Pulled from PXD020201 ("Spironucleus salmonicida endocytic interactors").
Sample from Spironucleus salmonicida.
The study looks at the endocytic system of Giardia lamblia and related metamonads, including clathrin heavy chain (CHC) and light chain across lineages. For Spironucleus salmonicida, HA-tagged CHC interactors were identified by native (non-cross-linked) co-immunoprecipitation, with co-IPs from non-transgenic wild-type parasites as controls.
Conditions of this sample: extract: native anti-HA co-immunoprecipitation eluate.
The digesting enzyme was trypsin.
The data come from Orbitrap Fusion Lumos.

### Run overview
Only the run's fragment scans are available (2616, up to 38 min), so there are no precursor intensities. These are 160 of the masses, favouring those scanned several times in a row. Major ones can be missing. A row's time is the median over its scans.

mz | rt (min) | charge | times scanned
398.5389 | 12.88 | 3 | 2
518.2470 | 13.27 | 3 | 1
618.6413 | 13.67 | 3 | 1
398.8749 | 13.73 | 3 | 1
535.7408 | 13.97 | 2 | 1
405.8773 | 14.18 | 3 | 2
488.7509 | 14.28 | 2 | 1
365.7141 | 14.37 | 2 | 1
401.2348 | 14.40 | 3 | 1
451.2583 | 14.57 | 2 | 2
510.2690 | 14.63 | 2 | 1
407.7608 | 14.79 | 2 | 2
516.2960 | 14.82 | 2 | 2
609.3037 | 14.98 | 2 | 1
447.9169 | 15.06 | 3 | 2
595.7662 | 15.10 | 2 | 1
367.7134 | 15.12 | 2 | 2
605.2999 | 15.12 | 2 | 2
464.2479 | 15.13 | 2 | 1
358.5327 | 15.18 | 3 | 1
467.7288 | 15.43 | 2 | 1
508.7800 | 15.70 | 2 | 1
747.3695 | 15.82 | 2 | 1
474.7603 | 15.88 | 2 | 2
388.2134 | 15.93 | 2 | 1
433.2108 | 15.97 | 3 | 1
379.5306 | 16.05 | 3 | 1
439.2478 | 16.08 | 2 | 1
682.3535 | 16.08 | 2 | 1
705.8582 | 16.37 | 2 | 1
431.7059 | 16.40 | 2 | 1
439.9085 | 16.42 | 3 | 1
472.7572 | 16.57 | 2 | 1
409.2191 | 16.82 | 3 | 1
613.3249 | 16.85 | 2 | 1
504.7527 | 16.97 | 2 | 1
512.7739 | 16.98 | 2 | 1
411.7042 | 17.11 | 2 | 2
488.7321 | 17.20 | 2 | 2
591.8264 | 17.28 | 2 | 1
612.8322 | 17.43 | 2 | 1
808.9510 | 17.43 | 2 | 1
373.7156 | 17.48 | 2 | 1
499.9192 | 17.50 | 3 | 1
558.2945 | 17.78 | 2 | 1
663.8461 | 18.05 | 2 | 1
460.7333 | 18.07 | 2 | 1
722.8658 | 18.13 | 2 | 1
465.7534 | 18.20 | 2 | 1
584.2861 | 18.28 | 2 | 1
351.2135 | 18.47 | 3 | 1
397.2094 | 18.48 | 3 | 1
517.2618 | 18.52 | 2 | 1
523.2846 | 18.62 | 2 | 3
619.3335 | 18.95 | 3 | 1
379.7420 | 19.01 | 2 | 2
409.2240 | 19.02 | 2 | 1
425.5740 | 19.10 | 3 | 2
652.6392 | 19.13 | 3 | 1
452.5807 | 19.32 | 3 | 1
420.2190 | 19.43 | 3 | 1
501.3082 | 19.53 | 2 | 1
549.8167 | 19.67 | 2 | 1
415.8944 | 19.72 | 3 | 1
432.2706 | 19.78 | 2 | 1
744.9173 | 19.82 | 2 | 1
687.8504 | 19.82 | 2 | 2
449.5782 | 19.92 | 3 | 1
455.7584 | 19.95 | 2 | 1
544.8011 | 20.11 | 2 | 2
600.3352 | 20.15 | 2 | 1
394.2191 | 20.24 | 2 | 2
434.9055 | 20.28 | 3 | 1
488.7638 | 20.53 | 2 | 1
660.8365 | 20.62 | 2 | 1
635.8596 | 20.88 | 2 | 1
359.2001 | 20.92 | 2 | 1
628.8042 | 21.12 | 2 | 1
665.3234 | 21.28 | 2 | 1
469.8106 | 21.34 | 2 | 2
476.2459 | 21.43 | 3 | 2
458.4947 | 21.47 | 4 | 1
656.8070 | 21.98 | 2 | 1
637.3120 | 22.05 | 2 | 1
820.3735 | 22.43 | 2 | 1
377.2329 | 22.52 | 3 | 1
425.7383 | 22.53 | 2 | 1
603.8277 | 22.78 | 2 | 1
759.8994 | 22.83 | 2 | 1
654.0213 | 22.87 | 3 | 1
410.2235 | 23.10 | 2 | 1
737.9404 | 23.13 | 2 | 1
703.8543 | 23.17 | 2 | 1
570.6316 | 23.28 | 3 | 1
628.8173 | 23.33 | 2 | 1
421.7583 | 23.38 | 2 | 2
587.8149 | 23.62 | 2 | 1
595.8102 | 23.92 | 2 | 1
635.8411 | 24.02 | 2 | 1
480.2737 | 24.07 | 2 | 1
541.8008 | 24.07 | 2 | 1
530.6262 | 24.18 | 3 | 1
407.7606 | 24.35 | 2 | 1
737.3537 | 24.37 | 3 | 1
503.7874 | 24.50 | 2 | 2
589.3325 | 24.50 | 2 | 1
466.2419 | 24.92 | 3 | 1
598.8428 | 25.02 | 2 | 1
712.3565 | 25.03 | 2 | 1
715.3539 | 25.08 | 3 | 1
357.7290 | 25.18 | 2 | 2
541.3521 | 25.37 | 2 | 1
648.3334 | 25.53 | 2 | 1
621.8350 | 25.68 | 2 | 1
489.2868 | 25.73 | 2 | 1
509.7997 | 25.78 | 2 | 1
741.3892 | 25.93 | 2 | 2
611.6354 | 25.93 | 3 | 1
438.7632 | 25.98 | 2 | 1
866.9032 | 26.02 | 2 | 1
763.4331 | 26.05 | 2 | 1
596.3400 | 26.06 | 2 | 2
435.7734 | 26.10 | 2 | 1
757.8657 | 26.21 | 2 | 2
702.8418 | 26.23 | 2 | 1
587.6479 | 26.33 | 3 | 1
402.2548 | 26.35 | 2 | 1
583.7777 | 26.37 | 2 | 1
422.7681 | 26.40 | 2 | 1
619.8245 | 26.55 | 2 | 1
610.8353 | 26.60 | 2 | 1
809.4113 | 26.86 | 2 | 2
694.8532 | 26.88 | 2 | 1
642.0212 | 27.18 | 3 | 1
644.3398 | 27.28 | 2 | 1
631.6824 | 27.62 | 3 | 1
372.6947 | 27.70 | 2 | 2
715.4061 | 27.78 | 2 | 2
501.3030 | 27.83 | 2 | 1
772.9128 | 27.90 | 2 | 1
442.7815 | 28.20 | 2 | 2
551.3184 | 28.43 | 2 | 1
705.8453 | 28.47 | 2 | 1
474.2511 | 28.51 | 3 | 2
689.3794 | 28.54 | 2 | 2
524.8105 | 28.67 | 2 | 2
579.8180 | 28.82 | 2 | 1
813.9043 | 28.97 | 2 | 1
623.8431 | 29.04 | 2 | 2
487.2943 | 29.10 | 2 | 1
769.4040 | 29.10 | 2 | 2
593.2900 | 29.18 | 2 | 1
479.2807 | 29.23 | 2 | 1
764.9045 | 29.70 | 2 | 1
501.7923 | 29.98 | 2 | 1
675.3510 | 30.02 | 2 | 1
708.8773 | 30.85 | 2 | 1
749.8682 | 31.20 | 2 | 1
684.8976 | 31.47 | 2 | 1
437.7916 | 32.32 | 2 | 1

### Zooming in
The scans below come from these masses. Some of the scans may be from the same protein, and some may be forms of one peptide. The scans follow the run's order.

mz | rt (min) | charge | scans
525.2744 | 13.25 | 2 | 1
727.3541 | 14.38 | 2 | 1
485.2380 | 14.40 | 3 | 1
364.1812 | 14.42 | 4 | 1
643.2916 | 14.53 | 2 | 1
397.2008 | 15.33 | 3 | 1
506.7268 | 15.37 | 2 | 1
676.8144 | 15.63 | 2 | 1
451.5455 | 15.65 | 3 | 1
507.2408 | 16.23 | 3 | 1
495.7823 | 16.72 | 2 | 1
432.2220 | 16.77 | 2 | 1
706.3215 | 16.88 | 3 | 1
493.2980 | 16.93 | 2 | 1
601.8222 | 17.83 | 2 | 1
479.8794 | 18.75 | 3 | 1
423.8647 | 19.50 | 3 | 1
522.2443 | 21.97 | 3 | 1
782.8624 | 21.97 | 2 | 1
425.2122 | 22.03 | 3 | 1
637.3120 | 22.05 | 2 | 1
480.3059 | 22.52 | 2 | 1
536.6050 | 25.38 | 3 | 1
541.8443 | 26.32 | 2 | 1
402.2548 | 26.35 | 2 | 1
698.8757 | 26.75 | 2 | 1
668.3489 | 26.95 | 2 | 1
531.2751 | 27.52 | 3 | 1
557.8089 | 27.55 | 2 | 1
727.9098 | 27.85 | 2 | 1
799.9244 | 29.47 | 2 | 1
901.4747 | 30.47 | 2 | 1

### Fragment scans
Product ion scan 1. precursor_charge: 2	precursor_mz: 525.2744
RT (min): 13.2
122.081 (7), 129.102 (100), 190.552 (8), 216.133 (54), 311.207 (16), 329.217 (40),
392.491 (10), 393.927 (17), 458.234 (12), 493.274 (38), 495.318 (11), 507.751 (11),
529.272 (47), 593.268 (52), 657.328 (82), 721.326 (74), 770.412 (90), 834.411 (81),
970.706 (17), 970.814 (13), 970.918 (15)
Sequences that fit:
* SKIQAAEM[+15.9949]R (prob. 0.90)
Protein: Uncharacterized protein (SS50377_13619, V6LRQ5)
Fragment matches:
593.268 y_5
721.326 y_6
834.411 y_7
216.133 b_2
329.217 b_3
458.234 y_4-CH4SO
529.272 y_5-CH4SO
657.328 y_6-CH4SO
770.412 y_7-CH4SO
311.207 b_3-H2O
493.274 precursor-CH4SO++

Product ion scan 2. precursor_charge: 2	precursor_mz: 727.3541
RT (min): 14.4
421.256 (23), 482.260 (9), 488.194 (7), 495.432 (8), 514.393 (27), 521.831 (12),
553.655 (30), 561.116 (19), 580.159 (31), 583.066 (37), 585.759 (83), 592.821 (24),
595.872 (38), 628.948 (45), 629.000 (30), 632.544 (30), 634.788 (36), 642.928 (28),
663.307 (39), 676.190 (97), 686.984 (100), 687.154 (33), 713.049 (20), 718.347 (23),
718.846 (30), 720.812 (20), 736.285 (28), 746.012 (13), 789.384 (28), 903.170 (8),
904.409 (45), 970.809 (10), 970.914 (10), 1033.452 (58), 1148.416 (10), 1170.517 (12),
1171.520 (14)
Sequences that fit:
* LGIHEDQENRDK (prob. 0.90)
Protein: Heat shock protein 90 (SS50377_11929, V6LTH4)
Fragment matches:
789.384 y_6
904.409 y_7
1033.452 y_8
1170.517 y_9
585.759 y_9++
421.256 b_4
718.347 precursor-H2O++
718.846 precursor-NH3++
1171.520 y_9 iso1

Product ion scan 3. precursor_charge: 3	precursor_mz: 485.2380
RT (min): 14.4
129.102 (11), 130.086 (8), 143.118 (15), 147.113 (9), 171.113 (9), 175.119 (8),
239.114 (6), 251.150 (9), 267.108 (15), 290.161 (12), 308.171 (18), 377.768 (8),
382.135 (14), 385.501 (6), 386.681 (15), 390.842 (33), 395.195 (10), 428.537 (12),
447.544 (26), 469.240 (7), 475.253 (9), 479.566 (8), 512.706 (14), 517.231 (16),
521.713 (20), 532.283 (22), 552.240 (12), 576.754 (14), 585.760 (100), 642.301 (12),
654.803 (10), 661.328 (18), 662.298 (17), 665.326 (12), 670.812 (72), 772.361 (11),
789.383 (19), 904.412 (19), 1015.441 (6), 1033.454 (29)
Same neutral mass as scan 2, in a different charge state and at about the same time. The peaks in common include scan 2's y_6, y_7, y_8 and y_9++.
Sequences that fit:
* LGIHEDQENRDK (prob. 0.99)
Protein: Heat shock protein 90 (SS50377_11929, V6LTH4)
Fragment matches:
147.113 y_1
532.283 y_4
661.328 y_5
789.383 y_6
395.195 y_6++
904.412 y_7
1033.454 y_8
517.231 y_8++
585.760 y_9++
390.842 y_9+++
642.301 y_10++
428.537 y_10+++
670.812 y_11++
447.544 y_11+++
171.113 b_2
665.326 b_6
129.102 y_1-H2O
130.086 y_1-NH3
772.361 y_6-NH3
386.681 y_6-NH3++
1015.441 y_8-H2O
576.754 y_9-H2O++
662.298 y_11-NH3++
143.118 a_2
479.566 precursor-NH3+++
239.114 internal HE-CO
251.150 internal IH
267.108 internal HE
308.171 internal GIH
382.135 internal HED

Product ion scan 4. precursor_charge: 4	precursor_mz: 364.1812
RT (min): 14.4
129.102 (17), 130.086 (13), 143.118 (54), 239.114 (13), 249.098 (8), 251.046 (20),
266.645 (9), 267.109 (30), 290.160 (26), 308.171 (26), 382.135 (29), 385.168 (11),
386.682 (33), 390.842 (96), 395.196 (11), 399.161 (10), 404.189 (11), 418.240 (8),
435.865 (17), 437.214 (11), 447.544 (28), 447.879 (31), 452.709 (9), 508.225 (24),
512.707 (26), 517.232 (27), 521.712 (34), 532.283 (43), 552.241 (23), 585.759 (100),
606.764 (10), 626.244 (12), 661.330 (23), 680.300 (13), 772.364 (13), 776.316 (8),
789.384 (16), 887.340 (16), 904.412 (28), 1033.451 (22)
Same neutral mass as scan 2, in a different charge state and at about the same time. Recurring here: scan 2's y_6, y_7, y_8 and y_9++.
Sequences that fit:
* LGIHEDQENRDK (prob. 0.99)
Protein: Heat shock protein 90 (SS50377_11929, V6LTH4)
Fragment matches:
418.240 y_3
532.283 y_4
266.645 y_4++
661.330 y_5
789.384 y_6
395.196 y_6++
904.412 y_7
452.709 y_7++
1033.451 y_8
517.232 y_8++
585.759 y_9++
390.842 y_9+++
447.544 y_11+++
129.102 y_1-H2O
130.086 y_1-NH3
772.364 y_6-NH3
386.682 y_6-NH3++
508.225 y_8-H2O++
143.118 a_2
239.114 internal HE-CO
249.098 internal HE-H2O
267.109 internal HE
308.171 internal GIH
382.135 internal HED
437.214 internal GIHE
447.879 y_11+++ iso1

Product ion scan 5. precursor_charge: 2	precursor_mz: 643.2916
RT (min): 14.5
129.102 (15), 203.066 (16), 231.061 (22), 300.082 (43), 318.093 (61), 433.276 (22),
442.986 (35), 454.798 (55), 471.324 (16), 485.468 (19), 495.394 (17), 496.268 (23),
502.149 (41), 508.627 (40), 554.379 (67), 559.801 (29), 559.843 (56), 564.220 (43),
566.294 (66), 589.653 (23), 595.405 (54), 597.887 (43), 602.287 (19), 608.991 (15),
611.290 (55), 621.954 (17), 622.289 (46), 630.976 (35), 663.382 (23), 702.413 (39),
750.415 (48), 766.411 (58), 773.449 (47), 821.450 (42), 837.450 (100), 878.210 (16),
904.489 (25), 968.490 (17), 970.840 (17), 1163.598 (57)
Sequences that fit:
* DDSM[+15.9949]ASVMTGKK (prob. 0.55)
* DDSMASVM[+15.9949]TGKK (prob. 0.45)
The doubt is over which residue is modified.
Protein: Heat shock protein 90 (SS50377_11929, V6LTH4)
Fragment matches under the best match:
433.276 y_4
663.382 y_6
750.415 y_7
821.450 y_8
968.490 y_9
231.061 b_2
318.093 b_3
129.102 y_1-H2O
904.489 y_9-CH4SO
300.082 b_3-H2O
203.066 a_2
611.290 precursor-CH4SO++

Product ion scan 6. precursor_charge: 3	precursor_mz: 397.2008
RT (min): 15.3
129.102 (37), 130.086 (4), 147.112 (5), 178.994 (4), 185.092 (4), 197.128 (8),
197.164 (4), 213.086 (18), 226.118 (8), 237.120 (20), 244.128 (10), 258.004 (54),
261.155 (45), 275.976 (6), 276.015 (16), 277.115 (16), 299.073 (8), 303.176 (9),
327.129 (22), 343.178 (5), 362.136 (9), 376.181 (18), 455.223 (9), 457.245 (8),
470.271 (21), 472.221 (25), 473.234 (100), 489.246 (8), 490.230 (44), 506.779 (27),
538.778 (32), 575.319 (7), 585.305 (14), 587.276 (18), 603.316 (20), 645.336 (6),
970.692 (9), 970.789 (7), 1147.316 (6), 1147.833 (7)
Sequences that fit:
* KTMEINPDNK (prob. 0.99)
Protein: Heat shock protein 90 (SS50377_11929, V6LTH4)
Fragment matches:
147.112 y_1
261.155 y_2
376.181 y_3
473.234 y_4
237.120 y_4++
587.276 y_5
490.230 b_4
603.316 b_5
129.102 y_1-H2O
130.086 y_1-NH3
244.128 y_2-NH3
455.223 y_4-H2O
343.178 b_3-H2O
472.221 b_4-H2O
585.305 b_5-H2O
575.319 a_5
185.092 internal PD-CO
213.086 internal PD
327.129 internal NPD
362.136 internal TME

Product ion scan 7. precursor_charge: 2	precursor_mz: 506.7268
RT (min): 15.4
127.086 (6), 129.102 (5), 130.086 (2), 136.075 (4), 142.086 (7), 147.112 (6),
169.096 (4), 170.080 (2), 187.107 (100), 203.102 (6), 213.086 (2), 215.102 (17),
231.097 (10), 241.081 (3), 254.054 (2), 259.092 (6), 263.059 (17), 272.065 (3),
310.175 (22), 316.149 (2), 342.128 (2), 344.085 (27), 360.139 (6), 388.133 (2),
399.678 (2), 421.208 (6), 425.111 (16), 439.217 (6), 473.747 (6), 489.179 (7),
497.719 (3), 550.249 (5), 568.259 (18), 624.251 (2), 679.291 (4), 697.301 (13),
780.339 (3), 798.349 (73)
Sequences that fit:
* DVTEEEYK (prob. 0.99)
Protein: Heat shock protein 90 (SS50377_11929, V6LTH4)
Fragment matches:
147.112 y_1
310.175 y_2
439.217 y_3
568.259 y_4
697.301 y_5
798.349 y_6
399.678 y_6++
215.102 b_2
316.149 b_3
129.102 y_1-H2O
130.086 y_1-NH3
421.208 y_3-H2O
550.249 y_4-H2O
679.291 y_5-H2O
780.339 y_6-H2O
187.107 a_2
497.719 precursor-H2O++
203.102 internal TE-CO
213.086 internal TE-H2O
231.097 internal TE
241.081 internal EE-H2O
259.092 internal EE
342.128 internal TEE-H2O
360.139 internal TEE
388.133 internal EEE
489.179 internal TEEE
136.075 Y immonium

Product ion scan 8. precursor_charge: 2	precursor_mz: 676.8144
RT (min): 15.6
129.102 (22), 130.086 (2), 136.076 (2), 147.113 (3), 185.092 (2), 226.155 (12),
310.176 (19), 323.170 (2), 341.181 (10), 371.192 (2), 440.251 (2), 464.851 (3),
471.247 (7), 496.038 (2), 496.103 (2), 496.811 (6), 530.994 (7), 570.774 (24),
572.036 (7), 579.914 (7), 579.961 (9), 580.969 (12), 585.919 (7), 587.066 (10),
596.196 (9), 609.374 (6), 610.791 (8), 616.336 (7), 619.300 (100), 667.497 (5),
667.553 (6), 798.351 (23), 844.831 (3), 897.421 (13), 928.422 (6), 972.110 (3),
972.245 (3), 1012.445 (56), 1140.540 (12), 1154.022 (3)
Against scan 7, this peptide measures about 340.18 Da heavier. Recurring here: that scan's y_1, y_2 and y_6.
Sequences that fit:
* DPKDVTEEEYK (prob. 0.99)
Protein: Heat shock protein 90 (SS50377_11929, V6LTH4)
Fragment matches:
147.113 y_1
310.176 y_2
798.351 y_6
897.421 y_7
1012.445 y_8
1140.540 y_9
570.774 y_9++
619.300 y_10++
341.181 b_3
129.102 y_1-H2O
130.086 y_1-NH3
610.791 y_10-NH3++
323.170 b_3-H2O
185.092 a_2
226.155 internal PK
440.251 internal PKDV
136.076 Y immonium

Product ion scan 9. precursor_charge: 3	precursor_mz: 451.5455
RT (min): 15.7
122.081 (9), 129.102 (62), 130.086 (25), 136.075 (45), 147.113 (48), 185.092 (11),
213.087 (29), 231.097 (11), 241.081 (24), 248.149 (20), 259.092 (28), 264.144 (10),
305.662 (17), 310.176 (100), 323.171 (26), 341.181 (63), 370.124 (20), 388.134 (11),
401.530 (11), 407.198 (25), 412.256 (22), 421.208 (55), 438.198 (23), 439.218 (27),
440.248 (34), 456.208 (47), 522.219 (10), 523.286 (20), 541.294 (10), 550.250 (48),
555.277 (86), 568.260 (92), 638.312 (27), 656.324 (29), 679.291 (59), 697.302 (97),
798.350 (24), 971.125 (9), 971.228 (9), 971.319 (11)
The same neutral mass as scan 8, in a different charge state and at about the same time. The peaks in common include that scan's b_3, y_1, y_2 and y_6.
Sequences that fit:
* DPKDVTEEEYK (prob. 0.99)
Protein: Heat shock protein 90 (SS50377_11929, V6LTH4)
Fragment matches:
147.113 y_1
310.176 y_2
439.218 y_3
568.260 y_4
697.302 y_5
798.350 y_6
213.087 b_2
341.181 b_3
456.208 b_4
555.277 b_5
656.324 b_6
129.102 y_1-H2O
130.086 y_1-NH3
421.208 y_3-H2O
550.250 y_4-H2O
679.291 y_5-H2O
323.171 b_3-H2O
438.198 b_4-H2O
638.312 b_6-H2O
185.092 a_2
231.097 internal TE
241.081 internal EE-H2O
259.092 internal EE
370.124 internal EEE-H2O
388.134 internal EEE
440.248 internal PKDV
541.294 internal PKDVT
136.075 Y immonium

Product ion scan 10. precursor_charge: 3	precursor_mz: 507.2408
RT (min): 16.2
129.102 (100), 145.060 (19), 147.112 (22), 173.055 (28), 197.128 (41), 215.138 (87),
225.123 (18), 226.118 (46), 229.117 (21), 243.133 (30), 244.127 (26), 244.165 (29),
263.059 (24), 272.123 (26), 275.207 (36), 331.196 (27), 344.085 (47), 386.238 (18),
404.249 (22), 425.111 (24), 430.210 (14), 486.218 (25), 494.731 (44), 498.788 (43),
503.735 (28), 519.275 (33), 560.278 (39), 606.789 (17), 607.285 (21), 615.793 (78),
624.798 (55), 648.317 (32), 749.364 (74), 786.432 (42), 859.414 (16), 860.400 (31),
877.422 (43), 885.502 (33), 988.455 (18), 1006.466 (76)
Sequences that fit:
* DGVEIEQTEDEKK (prob. 0.99)
Protein: Heat shock protein 90 (SS50377_11929, V6LTH4)
Fragment matches:
147.112 y_1
275.207 y_2
404.249 y_3
519.275 y_4
648.317 y_5
749.364 y_6
877.422 y_7
1006.466 y_8
503.735 y_8++
560.278 y_9++
624.798 y_10++
173.055 b_2
272.123 b_3
129.102 y_1-H2O
386.238 y_3-H2O
859.414 y_7-H2O
860.400 y_7-NH3
430.210 y_7-H2O++
988.455 y_8-H2O
494.731 y_8-H2O++
615.793 y_10-H2O++
145.060 a_2
244.127 a_3
215.138 internal EI-CO
225.123 internal EI-H2O
229.117 internal VE
243.133 internal EI

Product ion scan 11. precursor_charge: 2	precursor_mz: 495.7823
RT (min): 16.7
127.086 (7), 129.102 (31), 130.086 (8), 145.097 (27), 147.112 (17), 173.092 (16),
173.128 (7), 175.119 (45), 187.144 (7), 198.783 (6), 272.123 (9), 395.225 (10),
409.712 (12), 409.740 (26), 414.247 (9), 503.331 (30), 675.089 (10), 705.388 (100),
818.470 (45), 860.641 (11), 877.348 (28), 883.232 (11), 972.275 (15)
Sequences that fit:
* TAISDSLKR (prob. 0.85)
Protein: Uncharacterized protein (SS50377_13433, V6LPV5)
Fragment matches:
175.119 y_1
503.331 y_4
705.388 y_6
818.470 y_7
409.740 y_7++
173.092 b_2
145.097 a_2

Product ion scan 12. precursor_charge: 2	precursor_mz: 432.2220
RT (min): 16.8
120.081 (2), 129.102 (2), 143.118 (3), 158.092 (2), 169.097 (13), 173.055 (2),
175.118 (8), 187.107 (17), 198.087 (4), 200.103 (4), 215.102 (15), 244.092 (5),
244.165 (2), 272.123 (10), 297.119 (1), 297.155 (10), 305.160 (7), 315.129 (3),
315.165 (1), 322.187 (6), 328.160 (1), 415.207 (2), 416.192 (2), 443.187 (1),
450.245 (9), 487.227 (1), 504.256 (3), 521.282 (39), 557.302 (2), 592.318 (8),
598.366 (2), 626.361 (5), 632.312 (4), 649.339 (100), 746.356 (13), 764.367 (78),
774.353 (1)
Sequences that fit:
* VDGAAQFR (prob. 0.99)
Protein: Heat shock protein 90 (SS50377_11929, V6LTH4)
Fragment matches:
175.118 y_1
322.187 y_2
450.245 y_3
521.282 y_4
592.318 y_5
649.339 y_6
764.367 y_7
215.102 b_2
272.123 b_3
158.092 y_1-NH3
305.160 y_2-NH3
504.256 y_4-NH3
632.312 y_6-NH3
746.356 y_7-H2O
187.107 a_2
173.055 internal DG
200.103 internal AQ
244.092 internal DGA
315.129 internal DGAA
328.160 internal GAAQ
120.081 F immonium

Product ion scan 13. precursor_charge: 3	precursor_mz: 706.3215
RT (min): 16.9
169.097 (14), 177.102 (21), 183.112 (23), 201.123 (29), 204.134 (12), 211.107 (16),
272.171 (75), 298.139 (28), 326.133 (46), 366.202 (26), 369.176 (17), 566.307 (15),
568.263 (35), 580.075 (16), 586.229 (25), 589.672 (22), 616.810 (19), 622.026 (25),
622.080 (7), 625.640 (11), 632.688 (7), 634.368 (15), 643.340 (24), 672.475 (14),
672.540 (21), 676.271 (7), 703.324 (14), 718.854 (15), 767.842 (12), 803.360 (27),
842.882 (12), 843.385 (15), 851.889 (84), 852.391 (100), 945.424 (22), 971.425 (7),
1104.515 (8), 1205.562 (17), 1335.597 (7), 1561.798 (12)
Sequences that fit:
* EVDAPAEAETAEENKAEEGK (prob. 0.90)
Protein: Heat shock protein 90 (SS50377_11929, V6LTH4)
Fragment matches:
204.134 y_2
1104.515 y_10
1205.562 y_11
703.324 y_13++
767.842 y_14++
803.360 y_15++
851.889 y_16++
643.340 y_6-H2O
842.882 y_16-H2O++
211.107 b_2-H2O
326.133 b_3-H2O
201.123 a_2
298.139 internal PAE
369.176 internal APAE
843.385 y_16-H2O++ iso1
852.391 y_16++ iso1

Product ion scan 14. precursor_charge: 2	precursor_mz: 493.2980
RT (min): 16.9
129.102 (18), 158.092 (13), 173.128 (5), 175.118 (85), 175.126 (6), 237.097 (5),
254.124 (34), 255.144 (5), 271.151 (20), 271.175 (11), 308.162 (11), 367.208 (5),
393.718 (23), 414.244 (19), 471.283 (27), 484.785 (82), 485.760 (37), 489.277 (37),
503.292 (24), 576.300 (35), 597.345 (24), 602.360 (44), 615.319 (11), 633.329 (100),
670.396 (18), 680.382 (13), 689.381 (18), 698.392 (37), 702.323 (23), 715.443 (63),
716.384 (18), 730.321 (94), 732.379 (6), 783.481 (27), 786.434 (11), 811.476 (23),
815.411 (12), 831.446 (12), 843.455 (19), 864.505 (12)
Sequences that fit:
* NRIVNTIR (prob. 0.99)
Protein: Heat shock protein 90 (SS50377_11929, V6LTH4)
Fragment matches:
175.118 y_1
503.292 y_4
602.360 y_5
715.443 y_6
271.151 b_2
597.345 b_5
698.392 b_6
811.476 b_7
158.092 y_1-NH3
271.175 y_2-NH3
254.124 b_2-NH3
367.208 b_3-NH3
680.382 b_6-H2O
670.396 a_6
783.481 a_7
484.785 precursor-NH3++
Likely also present: RVGGGFAAPR, 2+, precursor 494.28. Ions: y_4 414.244, b_8 716.384, y_8 732.379, y_9 831.446

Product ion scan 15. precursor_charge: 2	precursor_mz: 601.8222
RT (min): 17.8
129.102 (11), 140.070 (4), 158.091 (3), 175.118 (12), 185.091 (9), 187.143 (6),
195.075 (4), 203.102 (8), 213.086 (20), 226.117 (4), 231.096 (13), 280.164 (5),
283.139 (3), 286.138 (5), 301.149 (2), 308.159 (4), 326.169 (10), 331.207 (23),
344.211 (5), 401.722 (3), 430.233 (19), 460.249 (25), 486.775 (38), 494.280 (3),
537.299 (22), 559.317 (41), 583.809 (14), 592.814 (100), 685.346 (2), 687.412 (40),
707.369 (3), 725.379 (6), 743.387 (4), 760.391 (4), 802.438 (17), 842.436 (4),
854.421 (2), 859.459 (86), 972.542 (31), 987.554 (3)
Sequences that fit:
* ETLGDKVEGVR (prob. 0.99)
Protein: Heat shock protein 90 (SS50377_11929, V6LTH4)
Fragment matches:
175.118 y_1
331.207 y_3
460.249 y_4
559.317 y_5
280.164 y_5++
687.412 y_6
344.211 y_6++
802.438 y_7
401.722 y_7++
859.459 y_8
430.233 y_8++
972.542 y_9
486.775 y_9++
537.299 y_10++
231.096 b_2
743.387 b_7
158.091 y_1-NH3
842.436 y_8-NH3
213.086 b_2-H2O
326.169 b_3-H2O
725.379 b_7-H2O
854.421 b_8-H2O
203.102 a_2
592.814 precursor-H2O++
286.138 internal LGD
301.149 internal GDK

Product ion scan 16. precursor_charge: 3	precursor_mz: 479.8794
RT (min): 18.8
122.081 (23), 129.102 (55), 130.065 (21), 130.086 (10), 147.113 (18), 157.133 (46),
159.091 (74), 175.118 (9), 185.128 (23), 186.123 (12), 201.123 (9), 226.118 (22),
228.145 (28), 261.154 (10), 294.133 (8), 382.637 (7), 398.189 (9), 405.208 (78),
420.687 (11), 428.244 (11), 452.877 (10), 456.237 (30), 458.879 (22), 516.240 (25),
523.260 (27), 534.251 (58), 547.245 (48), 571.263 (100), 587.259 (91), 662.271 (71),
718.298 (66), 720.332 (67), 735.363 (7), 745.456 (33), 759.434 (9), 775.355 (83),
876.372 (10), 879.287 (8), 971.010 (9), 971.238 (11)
Sequences that fit:
* RAPMDM[+15.9949]WESGNK (prob. 0.75)
* RAPM[+15.9949]DMWESGNK (prob. 0.25)
The doubt is over which residue is modified.
Protein: Heat shock protein 90 (SS50377_11929, V6LTH4)
Fragment matches under the best match:
147.113 y_1
261.154 y_2
405.208 y_4
534.251 y_5
720.332 y_6
228.145 b_2
456.237 b_4
571.263 b_5
718.298 b_6
129.102 y_1-H2O
130.086 y_1-NH3
516.240 y_5-H2O
428.244 a_4
159.091 W immonium

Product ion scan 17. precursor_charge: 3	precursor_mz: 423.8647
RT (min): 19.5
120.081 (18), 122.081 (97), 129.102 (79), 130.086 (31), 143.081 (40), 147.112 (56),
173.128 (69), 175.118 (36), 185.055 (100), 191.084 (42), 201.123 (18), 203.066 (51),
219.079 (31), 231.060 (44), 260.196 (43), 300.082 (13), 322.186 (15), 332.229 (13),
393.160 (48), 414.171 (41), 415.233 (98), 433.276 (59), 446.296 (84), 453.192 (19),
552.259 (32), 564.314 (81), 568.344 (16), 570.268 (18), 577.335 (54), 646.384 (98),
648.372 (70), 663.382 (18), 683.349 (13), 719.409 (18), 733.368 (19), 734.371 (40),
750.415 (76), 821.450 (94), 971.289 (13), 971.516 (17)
Sequences that fit:
* DDSMASVMTGKK (prob. 0.99)
Protein: Heat shock protein 90 (SS50377_11929, V6LTH4)
Fragment matches:
147.112 y_1
332.229 y_3
433.276 y_4
564.314 y_5
663.382 y_6
750.415 y_7
821.450 y_8
231.060 b_2
129.102 y_1-H2O
130.086 y_1-NH3
300.082 b_3-H2O
203.066 a_2

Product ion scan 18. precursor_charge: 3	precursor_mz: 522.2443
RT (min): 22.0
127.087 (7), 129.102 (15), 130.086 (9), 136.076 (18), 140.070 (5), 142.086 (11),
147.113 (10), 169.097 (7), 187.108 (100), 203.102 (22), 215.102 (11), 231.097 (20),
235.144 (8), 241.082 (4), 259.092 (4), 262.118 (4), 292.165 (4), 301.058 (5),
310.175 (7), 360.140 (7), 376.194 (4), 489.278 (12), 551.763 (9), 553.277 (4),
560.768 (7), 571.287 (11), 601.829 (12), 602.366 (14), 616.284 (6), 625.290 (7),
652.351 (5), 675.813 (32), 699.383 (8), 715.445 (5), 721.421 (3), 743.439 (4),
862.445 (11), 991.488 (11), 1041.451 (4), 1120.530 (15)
Against scan 7, the neutral mass is about 552.27 Da heavier. Recurring here: that scan's b_2, y_1 and y_2. Moved by the same mass, divided by the ion's charge: that scan's y_3 to 991.488 (y_7 here), y_4 to 1120.530 (y_8 here), y_6++ to 675.813 (y_10++ here).
Sequences that fit:
* DVTEEEYKNFYK (prob. 0.99)
Protein: Heat shock protein 90 (SS50377_11929, V6LTH4)
Fragment matches:
147.113 y_1
310.175 y_2
571.287 y_4
699.383 y_5
862.445 y_6
991.488 y_7
1120.530 y_8
560.768 y_8++
625.290 y_9++
675.813 y_10++
215.102 b_2
129.102 y_1-H2O
130.086 y_1-NH3
292.165 y_2-H2O
553.277 y_4-H2O
551.763 y_8-H2O++
616.284 y_9-H2O++
187.108 a_2
203.102 internal TE-CO
231.097 internal TE
241.082 internal EE-H2O
259.092 internal EE
262.118 internal NF
360.140 internal TEE
136.076 Y immonium

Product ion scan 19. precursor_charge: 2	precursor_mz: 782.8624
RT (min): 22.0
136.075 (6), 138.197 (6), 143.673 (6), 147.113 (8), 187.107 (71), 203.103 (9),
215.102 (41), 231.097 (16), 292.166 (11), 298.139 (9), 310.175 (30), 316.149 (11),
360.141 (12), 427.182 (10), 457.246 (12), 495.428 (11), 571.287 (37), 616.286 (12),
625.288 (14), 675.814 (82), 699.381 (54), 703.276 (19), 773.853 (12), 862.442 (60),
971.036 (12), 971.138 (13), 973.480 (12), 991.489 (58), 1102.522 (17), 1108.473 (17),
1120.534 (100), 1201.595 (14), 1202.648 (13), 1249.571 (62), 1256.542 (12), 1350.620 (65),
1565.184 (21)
The same neutral mass as scan 18, at another charge and at about the same time. Recurring here: scan 18's y_2, y_4, y_5, y_6, y_7, y_8, y_9++ and y_10++.
Sequences that fit:
* DVTEEEYKNFYK (prob. 0.99)
Protein: Heat shock protein 90 (SS50377_11929, V6LTH4)
Fragment matches:
147.113 y_1
310.175 y_2
457.246 y_3
571.287 y_4
699.381 y_5
862.442 y_6
991.489 y_7
1120.534 y_8
1249.571 y_9
625.288 y_9++
1350.620 y_10
675.814 y_10++
215.102 b_2
316.149 b_3
703.276 b_6
1108.473 b_9
292.166 y_2-H2O
973.480 y_7-H2O
1102.522 y_8-H2O
616.286 y_9-H2O++
298.139 b_3-H2O
427.182 b_4-H2O
187.107 a_2
773.853 precursor-H2O++
203.103 internal TE-CO
231.097 internal TE
360.141 internal TEE
136.075 Y immonium

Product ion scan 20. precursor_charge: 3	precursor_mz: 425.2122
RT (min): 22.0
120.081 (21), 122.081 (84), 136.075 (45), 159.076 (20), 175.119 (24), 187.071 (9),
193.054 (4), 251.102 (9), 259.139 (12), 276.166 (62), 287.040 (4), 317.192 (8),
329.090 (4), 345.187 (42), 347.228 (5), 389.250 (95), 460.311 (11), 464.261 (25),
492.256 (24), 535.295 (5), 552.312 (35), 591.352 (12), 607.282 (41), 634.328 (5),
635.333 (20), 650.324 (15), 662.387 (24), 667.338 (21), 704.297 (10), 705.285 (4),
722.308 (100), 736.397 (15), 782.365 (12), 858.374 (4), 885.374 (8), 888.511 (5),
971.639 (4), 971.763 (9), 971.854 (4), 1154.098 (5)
Sequences that fit:
* RTSFDDYITR (prob. 0.99)
Protein: Heat shock protein 90 (SS50377_11929, V6LTH4)
Fragment matches:
175.119 y_1
276.166 y_2
389.250 y_3
552.312 y_4
667.338 y_5
782.365 y_6
345.187 b_3
492.256 b_4
607.282 b_5
722.308 b_6
885.374 b_7
259.139 y_2-NH3
704.297 b_6-H2O
705.285 b_6-NH3
317.192 a_3
464.261 a_4
120.081 F immonium
136.075 Y immonium

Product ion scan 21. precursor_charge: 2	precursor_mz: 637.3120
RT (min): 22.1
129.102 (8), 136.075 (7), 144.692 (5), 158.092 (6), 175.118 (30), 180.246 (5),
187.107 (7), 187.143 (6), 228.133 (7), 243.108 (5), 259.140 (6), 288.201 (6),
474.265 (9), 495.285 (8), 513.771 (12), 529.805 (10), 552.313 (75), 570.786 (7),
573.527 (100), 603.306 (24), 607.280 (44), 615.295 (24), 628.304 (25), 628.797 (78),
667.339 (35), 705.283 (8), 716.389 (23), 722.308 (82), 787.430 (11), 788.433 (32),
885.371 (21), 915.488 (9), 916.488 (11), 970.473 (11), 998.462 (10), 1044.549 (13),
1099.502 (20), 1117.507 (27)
The same neutral mass as scan 20, at another charge and at about the same time. Recurring here: scan 20's b_5, b_6, b_7, y_1, y_4 and y_5.
Sequences that fit:
* RTSFDDYITR (prob. 0.99)
Protein: Heat shock protein 90 (SS50377_11929, V6LTH4)
Fragment matches:
175.118 y_1
552.313 y_4
667.339 y_5
1117.507 y_9
607.280 b_5
722.308 b_6
885.371 b_7
998.462 b_8
1099.502 b_9
158.092 y_1-NH3
259.140 y_2-NH3
705.283 b_6-NH3
628.304 precursor-H2O++
628.797 precursor-NH3++
136.075 Y immonium
Likely also present: INQQALEGEIR, 2+, precursor 635.84. Ions: b_2 228.133, y_2 288.201, y_4 474.265, y_5 603.306, y_6 716.389, y_7 787.430, y_8 915.488

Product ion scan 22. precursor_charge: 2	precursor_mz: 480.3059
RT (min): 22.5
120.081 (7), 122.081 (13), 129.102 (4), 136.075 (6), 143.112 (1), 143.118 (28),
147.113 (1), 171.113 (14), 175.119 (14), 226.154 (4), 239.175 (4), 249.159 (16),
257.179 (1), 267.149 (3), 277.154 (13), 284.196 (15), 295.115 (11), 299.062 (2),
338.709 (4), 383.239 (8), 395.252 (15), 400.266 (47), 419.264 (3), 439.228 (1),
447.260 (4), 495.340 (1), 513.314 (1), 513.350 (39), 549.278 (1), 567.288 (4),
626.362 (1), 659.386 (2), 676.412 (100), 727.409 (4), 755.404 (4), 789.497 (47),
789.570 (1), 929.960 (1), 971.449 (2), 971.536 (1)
Sequences that fit:
* GIIYIPKR (prob. 0.95)
Protein: Heat shock protein 90 (SS50377_11929, V6LTH4)
Fragment matches:
175.119 y_1
400.266 y_3
513.350 y_4
257.179 y_4++
676.412 y_5
338.709 y_5++
789.497 y_6
395.252 y_6++
171.113 b_2
284.196 b_3
447.260 b_4
383.239 y_3-NH3
495.340 y_4-H2O
659.386 y_5-NH3
143.118 a_2
419.264 a_4
226.154 internal PK
249.159 internal IY-CO
277.154 internal IY
136.075 Y immonium

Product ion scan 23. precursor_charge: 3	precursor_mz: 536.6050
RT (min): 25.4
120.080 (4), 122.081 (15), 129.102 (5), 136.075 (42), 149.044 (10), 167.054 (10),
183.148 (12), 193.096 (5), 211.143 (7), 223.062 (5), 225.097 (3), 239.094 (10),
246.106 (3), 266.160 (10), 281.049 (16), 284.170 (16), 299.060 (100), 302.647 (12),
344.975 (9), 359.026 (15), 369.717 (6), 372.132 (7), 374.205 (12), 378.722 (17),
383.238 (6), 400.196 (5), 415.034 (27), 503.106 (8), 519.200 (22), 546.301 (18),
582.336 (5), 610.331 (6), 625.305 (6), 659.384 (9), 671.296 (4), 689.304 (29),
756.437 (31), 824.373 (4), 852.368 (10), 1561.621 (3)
Sequences that fit:
* HSM[+15.9949]FIGYPIYVHK (prob. 0.99)
Protein: Heat shock protein 90 (SS50377_11929, V6LTH4)
Fragment matches:
284.170 y_2
383.238 y_3
546.301 y_4
659.384 y_5
756.437 y_6
378.722 y_6++
225.097 b_2
372.132 b_3
519.200 b_4
689.304 b_6
852.368 b_7
129.102 y_1-H2O
266.160 y_2-H2O
610.331 y_10-NH3++
625.305 b_6-CH4SO
671.296 b_6-H2O
824.373 a_7
183.148 internal PI-CO
211.143 internal PI
374.205 internal YPI
400.196 internal YVH
120.080 F immonium
136.075 Y immonium

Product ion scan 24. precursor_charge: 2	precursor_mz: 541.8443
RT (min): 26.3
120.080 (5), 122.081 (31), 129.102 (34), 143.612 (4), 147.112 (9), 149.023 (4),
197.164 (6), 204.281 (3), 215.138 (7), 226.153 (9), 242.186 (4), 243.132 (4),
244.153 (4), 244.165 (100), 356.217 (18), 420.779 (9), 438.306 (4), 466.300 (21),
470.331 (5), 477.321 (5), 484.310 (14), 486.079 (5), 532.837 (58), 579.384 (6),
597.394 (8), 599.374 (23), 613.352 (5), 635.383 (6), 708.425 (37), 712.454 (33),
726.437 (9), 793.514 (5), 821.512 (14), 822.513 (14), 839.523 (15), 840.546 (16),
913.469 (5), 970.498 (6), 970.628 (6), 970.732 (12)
Sequences that fit:
* ELKIEIIPK (prob. 0.99)
Protein: Heat shock protein 90 (SS50377_11929, V6LTH4)
Fragment matches:
147.112 y_1
244.165 y_2
470.331 y_4
599.374 y_5
712.454 y_6
840.546 y_7
420.779 y_7++
477.321 y_8++
243.132 b_2
484.310 b_4
613.352 b_5
726.437 b_6
839.523 b_7
129.102 y_1-H2O
226.153 y_2-H2O
466.300 b_4-H2O
708.425 b_6-H2O
821.512 b_7-H2O
215.138 a_2
532.837 precursor-H2O++
242.186 internal LK
356.217 internal IEI
822.513 b_7-H2O iso1

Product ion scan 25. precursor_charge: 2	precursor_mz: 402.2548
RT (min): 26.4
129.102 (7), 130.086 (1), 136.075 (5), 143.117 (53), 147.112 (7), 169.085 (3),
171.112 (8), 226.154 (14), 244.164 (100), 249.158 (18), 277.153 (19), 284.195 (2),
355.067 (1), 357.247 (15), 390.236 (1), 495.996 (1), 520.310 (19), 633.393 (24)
Against scan 22, this peptide measures about 156.10 Da lighter. Shared peaks include scan 22's b_2 and b_3. Moved by the same mass: scan 22's y_3 to 244.164 (y_2 here), y_4 to 357.247 (y_3 here), y_5 to 520.310 (y_4 here), y_6 to 633.393 (y_5 here).
Sequences that fit:
* GIIYIPK (prob. 0.99)
Protein: Heat shock protein 90 (SS50377_11929, V6LTH4)
Fragment matches:
147.112 y_1
244.164 y_2
357.247 y_3
520.310 y_4
633.393 y_5
171.112 b_2
284.195 b_3
129.102 y_1-H2O
130.086 y_1-NH3
226.154 y_2-H2O
143.117 a_2
249.158 internal IY-CO
277.153 internal IY
390.236 internal IIY
136.075 Y immonium

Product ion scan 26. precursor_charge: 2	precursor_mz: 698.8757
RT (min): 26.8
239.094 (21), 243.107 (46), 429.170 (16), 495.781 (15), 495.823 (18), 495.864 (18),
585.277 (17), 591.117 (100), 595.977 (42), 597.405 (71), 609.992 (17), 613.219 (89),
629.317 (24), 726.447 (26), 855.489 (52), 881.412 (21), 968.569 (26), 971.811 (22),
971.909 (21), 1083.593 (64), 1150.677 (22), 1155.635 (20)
Sequences that fit:
* GGQADLEEPVILR (prob. 0.99)
Protein: Developmentally regulated GTP-binding protein 1 (SS50377_16260, V6LHB3)
Fragment matches:
597.405 y_5
726.447 y_6
855.489 y_7
968.569 y_8
1083.593 y_9
243.107 b_3
429.170 b_5

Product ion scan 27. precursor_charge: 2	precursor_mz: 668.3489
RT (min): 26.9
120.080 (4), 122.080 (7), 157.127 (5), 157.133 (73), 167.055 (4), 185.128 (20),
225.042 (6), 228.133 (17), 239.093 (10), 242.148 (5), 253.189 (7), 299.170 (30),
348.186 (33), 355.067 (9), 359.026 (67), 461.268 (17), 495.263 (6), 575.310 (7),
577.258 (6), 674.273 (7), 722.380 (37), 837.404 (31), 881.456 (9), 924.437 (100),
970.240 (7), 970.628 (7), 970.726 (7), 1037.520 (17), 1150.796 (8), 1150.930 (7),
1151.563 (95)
Sequences that fit:
* AIGGLSDFNINSK (prob. 0.99)
Protein: Uncharacterized protein (SS50377_12410, V6LS74)
Fragment matches:
348.186 y_3
461.268 y_4
575.310 y_5
722.380 y_6
837.404 y_7
924.437 y_8
1037.520 y_9
1151.563 y_11
185.128 b_2
242.148 b_3
299.170 b_4
157.133 a_2
228.133 internal NI
120.080 F immonium

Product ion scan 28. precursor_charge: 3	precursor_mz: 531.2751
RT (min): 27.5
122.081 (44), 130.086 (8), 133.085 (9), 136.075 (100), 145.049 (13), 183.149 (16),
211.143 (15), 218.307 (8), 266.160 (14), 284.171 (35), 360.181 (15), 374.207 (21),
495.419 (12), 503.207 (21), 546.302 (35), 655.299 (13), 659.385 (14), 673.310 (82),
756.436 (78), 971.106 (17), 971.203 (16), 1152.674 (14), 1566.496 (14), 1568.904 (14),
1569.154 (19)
Compared with scan 23, the neutral mass is about 15.99 Da lighter. Recurring here: that scan's y_2, y_4, y_5 and y_6. Shifted by that mass: that scan's b_4 to 503.207, b_6 to 673.310.
Sequences that fit:
* HSMFIGYPIYVHK (prob. 0.99)
Protein: Heat shock protein 90 (SS50377_11929, V6LTH4)
Fragment matches:
284.171 y_2
546.302 y_4
659.385 y_5
756.436 y_6
503.207 b_4
673.310 b_6
130.086 y_1-NH3
266.160 y_2-H2O
655.299 b_6-H2O
183.149 internal PI-CO
211.143 internal PI
374.207 internal YPI
136.075 Y immonium

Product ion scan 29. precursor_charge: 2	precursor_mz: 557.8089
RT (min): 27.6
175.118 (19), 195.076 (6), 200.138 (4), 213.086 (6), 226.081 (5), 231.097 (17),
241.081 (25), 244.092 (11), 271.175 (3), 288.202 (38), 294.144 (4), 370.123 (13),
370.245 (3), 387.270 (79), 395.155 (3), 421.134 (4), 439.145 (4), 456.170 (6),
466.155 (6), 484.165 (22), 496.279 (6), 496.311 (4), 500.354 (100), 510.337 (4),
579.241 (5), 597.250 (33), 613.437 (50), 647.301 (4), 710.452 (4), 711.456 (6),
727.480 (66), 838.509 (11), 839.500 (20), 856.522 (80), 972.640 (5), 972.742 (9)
Sequences that fit:
* EEENLLVLR (prob. 0.99)
Protein: Heat shock protein 90 (SS50377_11929, V6LTH4)
Fragment matches:
175.118 y_1
288.202 y_2
387.270 y_3
500.354 y_4
613.437 y_5
727.480 y_6
856.522 y_7
271.175 y_2-NH3
370.245 y_3-NH3
710.452 y_6-NH3
838.509 y_7-H2O
839.500 y_7-NH3
241.081 b_2-H2O
370.123 b_3-H2O
484.165 b_4-H2O
597.250 b_5-H2O
231.097 a_2
226.081 internal EN-H2O
244.092 internal EN

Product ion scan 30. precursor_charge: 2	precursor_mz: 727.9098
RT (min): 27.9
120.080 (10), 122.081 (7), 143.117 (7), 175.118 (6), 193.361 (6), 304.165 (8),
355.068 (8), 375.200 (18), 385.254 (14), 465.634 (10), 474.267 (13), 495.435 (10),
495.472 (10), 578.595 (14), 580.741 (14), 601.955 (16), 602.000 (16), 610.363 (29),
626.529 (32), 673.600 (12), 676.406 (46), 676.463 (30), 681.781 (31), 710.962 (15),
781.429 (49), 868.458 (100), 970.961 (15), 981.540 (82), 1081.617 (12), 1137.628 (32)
Sequences that fit:
* AVFGVISGNPQPIR (prob. 0.99)
Protein: Uncharacterized protein (SS50377_13781, V6LR75)
Fragment matches:
175.118 y_1
385.254 y_3
610.363 y_5
781.429 y_7
868.458 y_8
981.540 y_9
1137.628 y_11
375.200 b_4
474.267 b_5
143.117 a_2
304.165 internal VFG
120.080 F immonium

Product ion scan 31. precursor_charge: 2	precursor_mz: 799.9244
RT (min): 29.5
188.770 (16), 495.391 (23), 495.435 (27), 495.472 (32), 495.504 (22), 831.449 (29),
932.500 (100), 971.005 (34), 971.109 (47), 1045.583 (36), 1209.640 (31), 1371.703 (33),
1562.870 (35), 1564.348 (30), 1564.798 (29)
Sequences that fit:
* NIYYITGDNLTALK (prob. 0.90)
Protein: Heat shock protein 90 (SS50377_11929, V6LTH4)
Fragment matches:
831.449 y_8
932.500 y_9
1045.583 y_10
1371.703 y_12

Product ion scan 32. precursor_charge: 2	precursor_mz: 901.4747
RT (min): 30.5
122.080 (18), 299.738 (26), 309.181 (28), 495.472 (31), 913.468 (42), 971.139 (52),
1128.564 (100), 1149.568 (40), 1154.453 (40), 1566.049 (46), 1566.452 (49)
Sequences that fit:
* IQFTALTNPDVLGEQR (prob. 0.60)
Protein: Heat shock protein 90 (SS50377_11929, V6LTH4), if the peptide is right
Fragment matches:
913.468 y_8
1128.564 y_10

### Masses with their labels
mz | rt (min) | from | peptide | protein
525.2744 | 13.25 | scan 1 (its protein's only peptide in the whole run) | SKIQAAEM[+15.9949]R | Uncharacterized protein (V6LRQ5) (rests on one peptide)
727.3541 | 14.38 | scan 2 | LGIHEDQENRDK | Heat shock protein 90 (V6LTH4)
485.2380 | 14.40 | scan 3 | LGIHEDQENRDK | Heat shock protein 90 (V6LTH4)
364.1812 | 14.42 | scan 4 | LGIHEDQENRDK | Heat shock protein 90 (V6LTH4)
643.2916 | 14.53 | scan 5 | DDSM[+15.9949]ASVMTGKK (site uncertain) | Heat shock protein 90 (V6LTH4)
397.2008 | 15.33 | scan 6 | KTMEINPDNK | Heat shock protein 90 (V6LTH4)
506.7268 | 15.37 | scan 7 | DVTEEEYK | Heat shock protein 90 (V6LTH4)
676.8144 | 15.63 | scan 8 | DPKDVTEEEYK | Heat shock protein 90 (V6LTH4)
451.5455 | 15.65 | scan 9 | DPKDVTEEEYK | Heat shock protein 90 (V6LTH4)
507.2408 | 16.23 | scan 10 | DGVEIEQTEDEKK | Heat shock protein 90 (V6LTH4)
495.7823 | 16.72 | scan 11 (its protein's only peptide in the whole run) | TAISDSLKR | Uncharacterized protein (V6LPV5) (rests on one peptide)
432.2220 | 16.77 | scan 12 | VDGAAQFR | Heat shock protein 90 (V6LTH4)
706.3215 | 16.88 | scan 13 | EVDAPAEAETAEENKAEEGK | Heat shock protein 90 (V6LTH4)
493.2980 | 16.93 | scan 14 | NRIVNTIR | Heat shock protein 90 (V6LTH4)
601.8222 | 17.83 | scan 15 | ETLGDKVEGVR | Heat shock protein 90 (V6LTH4)
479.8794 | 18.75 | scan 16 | RAPMDM[+15.9949]WESGNK (site uncertain) | Heat shock protein 90 (V6LTH4)
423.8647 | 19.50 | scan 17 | DDSMASVMTGKK | Heat shock protein 90 (V6LTH4)
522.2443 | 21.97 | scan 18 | DVTEEEYKNFYK | Heat shock protein 90 (V6LTH4)
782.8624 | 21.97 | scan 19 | DVTEEEYKNFYK | Heat shock protein 90 (V6LTH4)
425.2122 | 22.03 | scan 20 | RTSFDDYITR | Heat shock protein 90 (V6LTH4)
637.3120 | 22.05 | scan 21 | RTSFDDYITR | Heat shock protein 90 (V6LTH4)
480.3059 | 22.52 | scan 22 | GIIYIPKR | Heat shock protein 90 (V6LTH4)
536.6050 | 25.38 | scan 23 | HSM[+15.9949]FIGYPIYVHK | Heat shock protein 90 (V6LTH4)
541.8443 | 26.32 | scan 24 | ELKIEIIPK | Heat shock protein 90 (V6LTH4)
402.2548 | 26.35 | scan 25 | GIIYIPK | Heat shock protein 90 (V6LTH4)
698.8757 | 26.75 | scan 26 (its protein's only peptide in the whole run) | GGQADLEEPVILR | Developmentally regulated GTP-binding protein 1 (V6LHB3) (rests on one peptide)
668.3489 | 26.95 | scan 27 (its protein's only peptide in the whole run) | AIGGLSDFNINSK | Uncharacterized protein (V6LS74) (rests on one peptide)
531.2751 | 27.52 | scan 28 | HSMFIGYPIYVHK | Heat shock protein 90 (V6LTH4)
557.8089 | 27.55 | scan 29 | EEENLLVLR | Heat shock protein 90 (V6LTH4)
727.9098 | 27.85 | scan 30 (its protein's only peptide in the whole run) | AVFGVISGNPQPIR | Uncharacterized protein (V6LR75) (rests on one peptide)
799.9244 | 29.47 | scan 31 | NIYYITGDNLTALK | Heat shock protein 90 (V6LTH4)
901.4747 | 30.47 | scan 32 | IQFTALTNPDVLGEQR (uncertain) | Heat shock protein 90 (V6LTH4), if the peptide is right

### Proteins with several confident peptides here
- Scans 2, 3, 4, 5, 6, 7, 8, 9, 10, 12, 13, 14, 15, 16, 17, 18, 19, 20, 21, 22, 23, 24, 25, 28, 29 and 31: 19 peptides of Heat shock protein 90 (SS50377_11929, V6LTH4). These scans cover residues 61-78, 196-208, 213-232, 269-283, 301-327, 377-384, 418-429, 445-454, 461-474, 518-530, 548-558 and 593-613 of its 696 residues. Scan 32 may belong here too.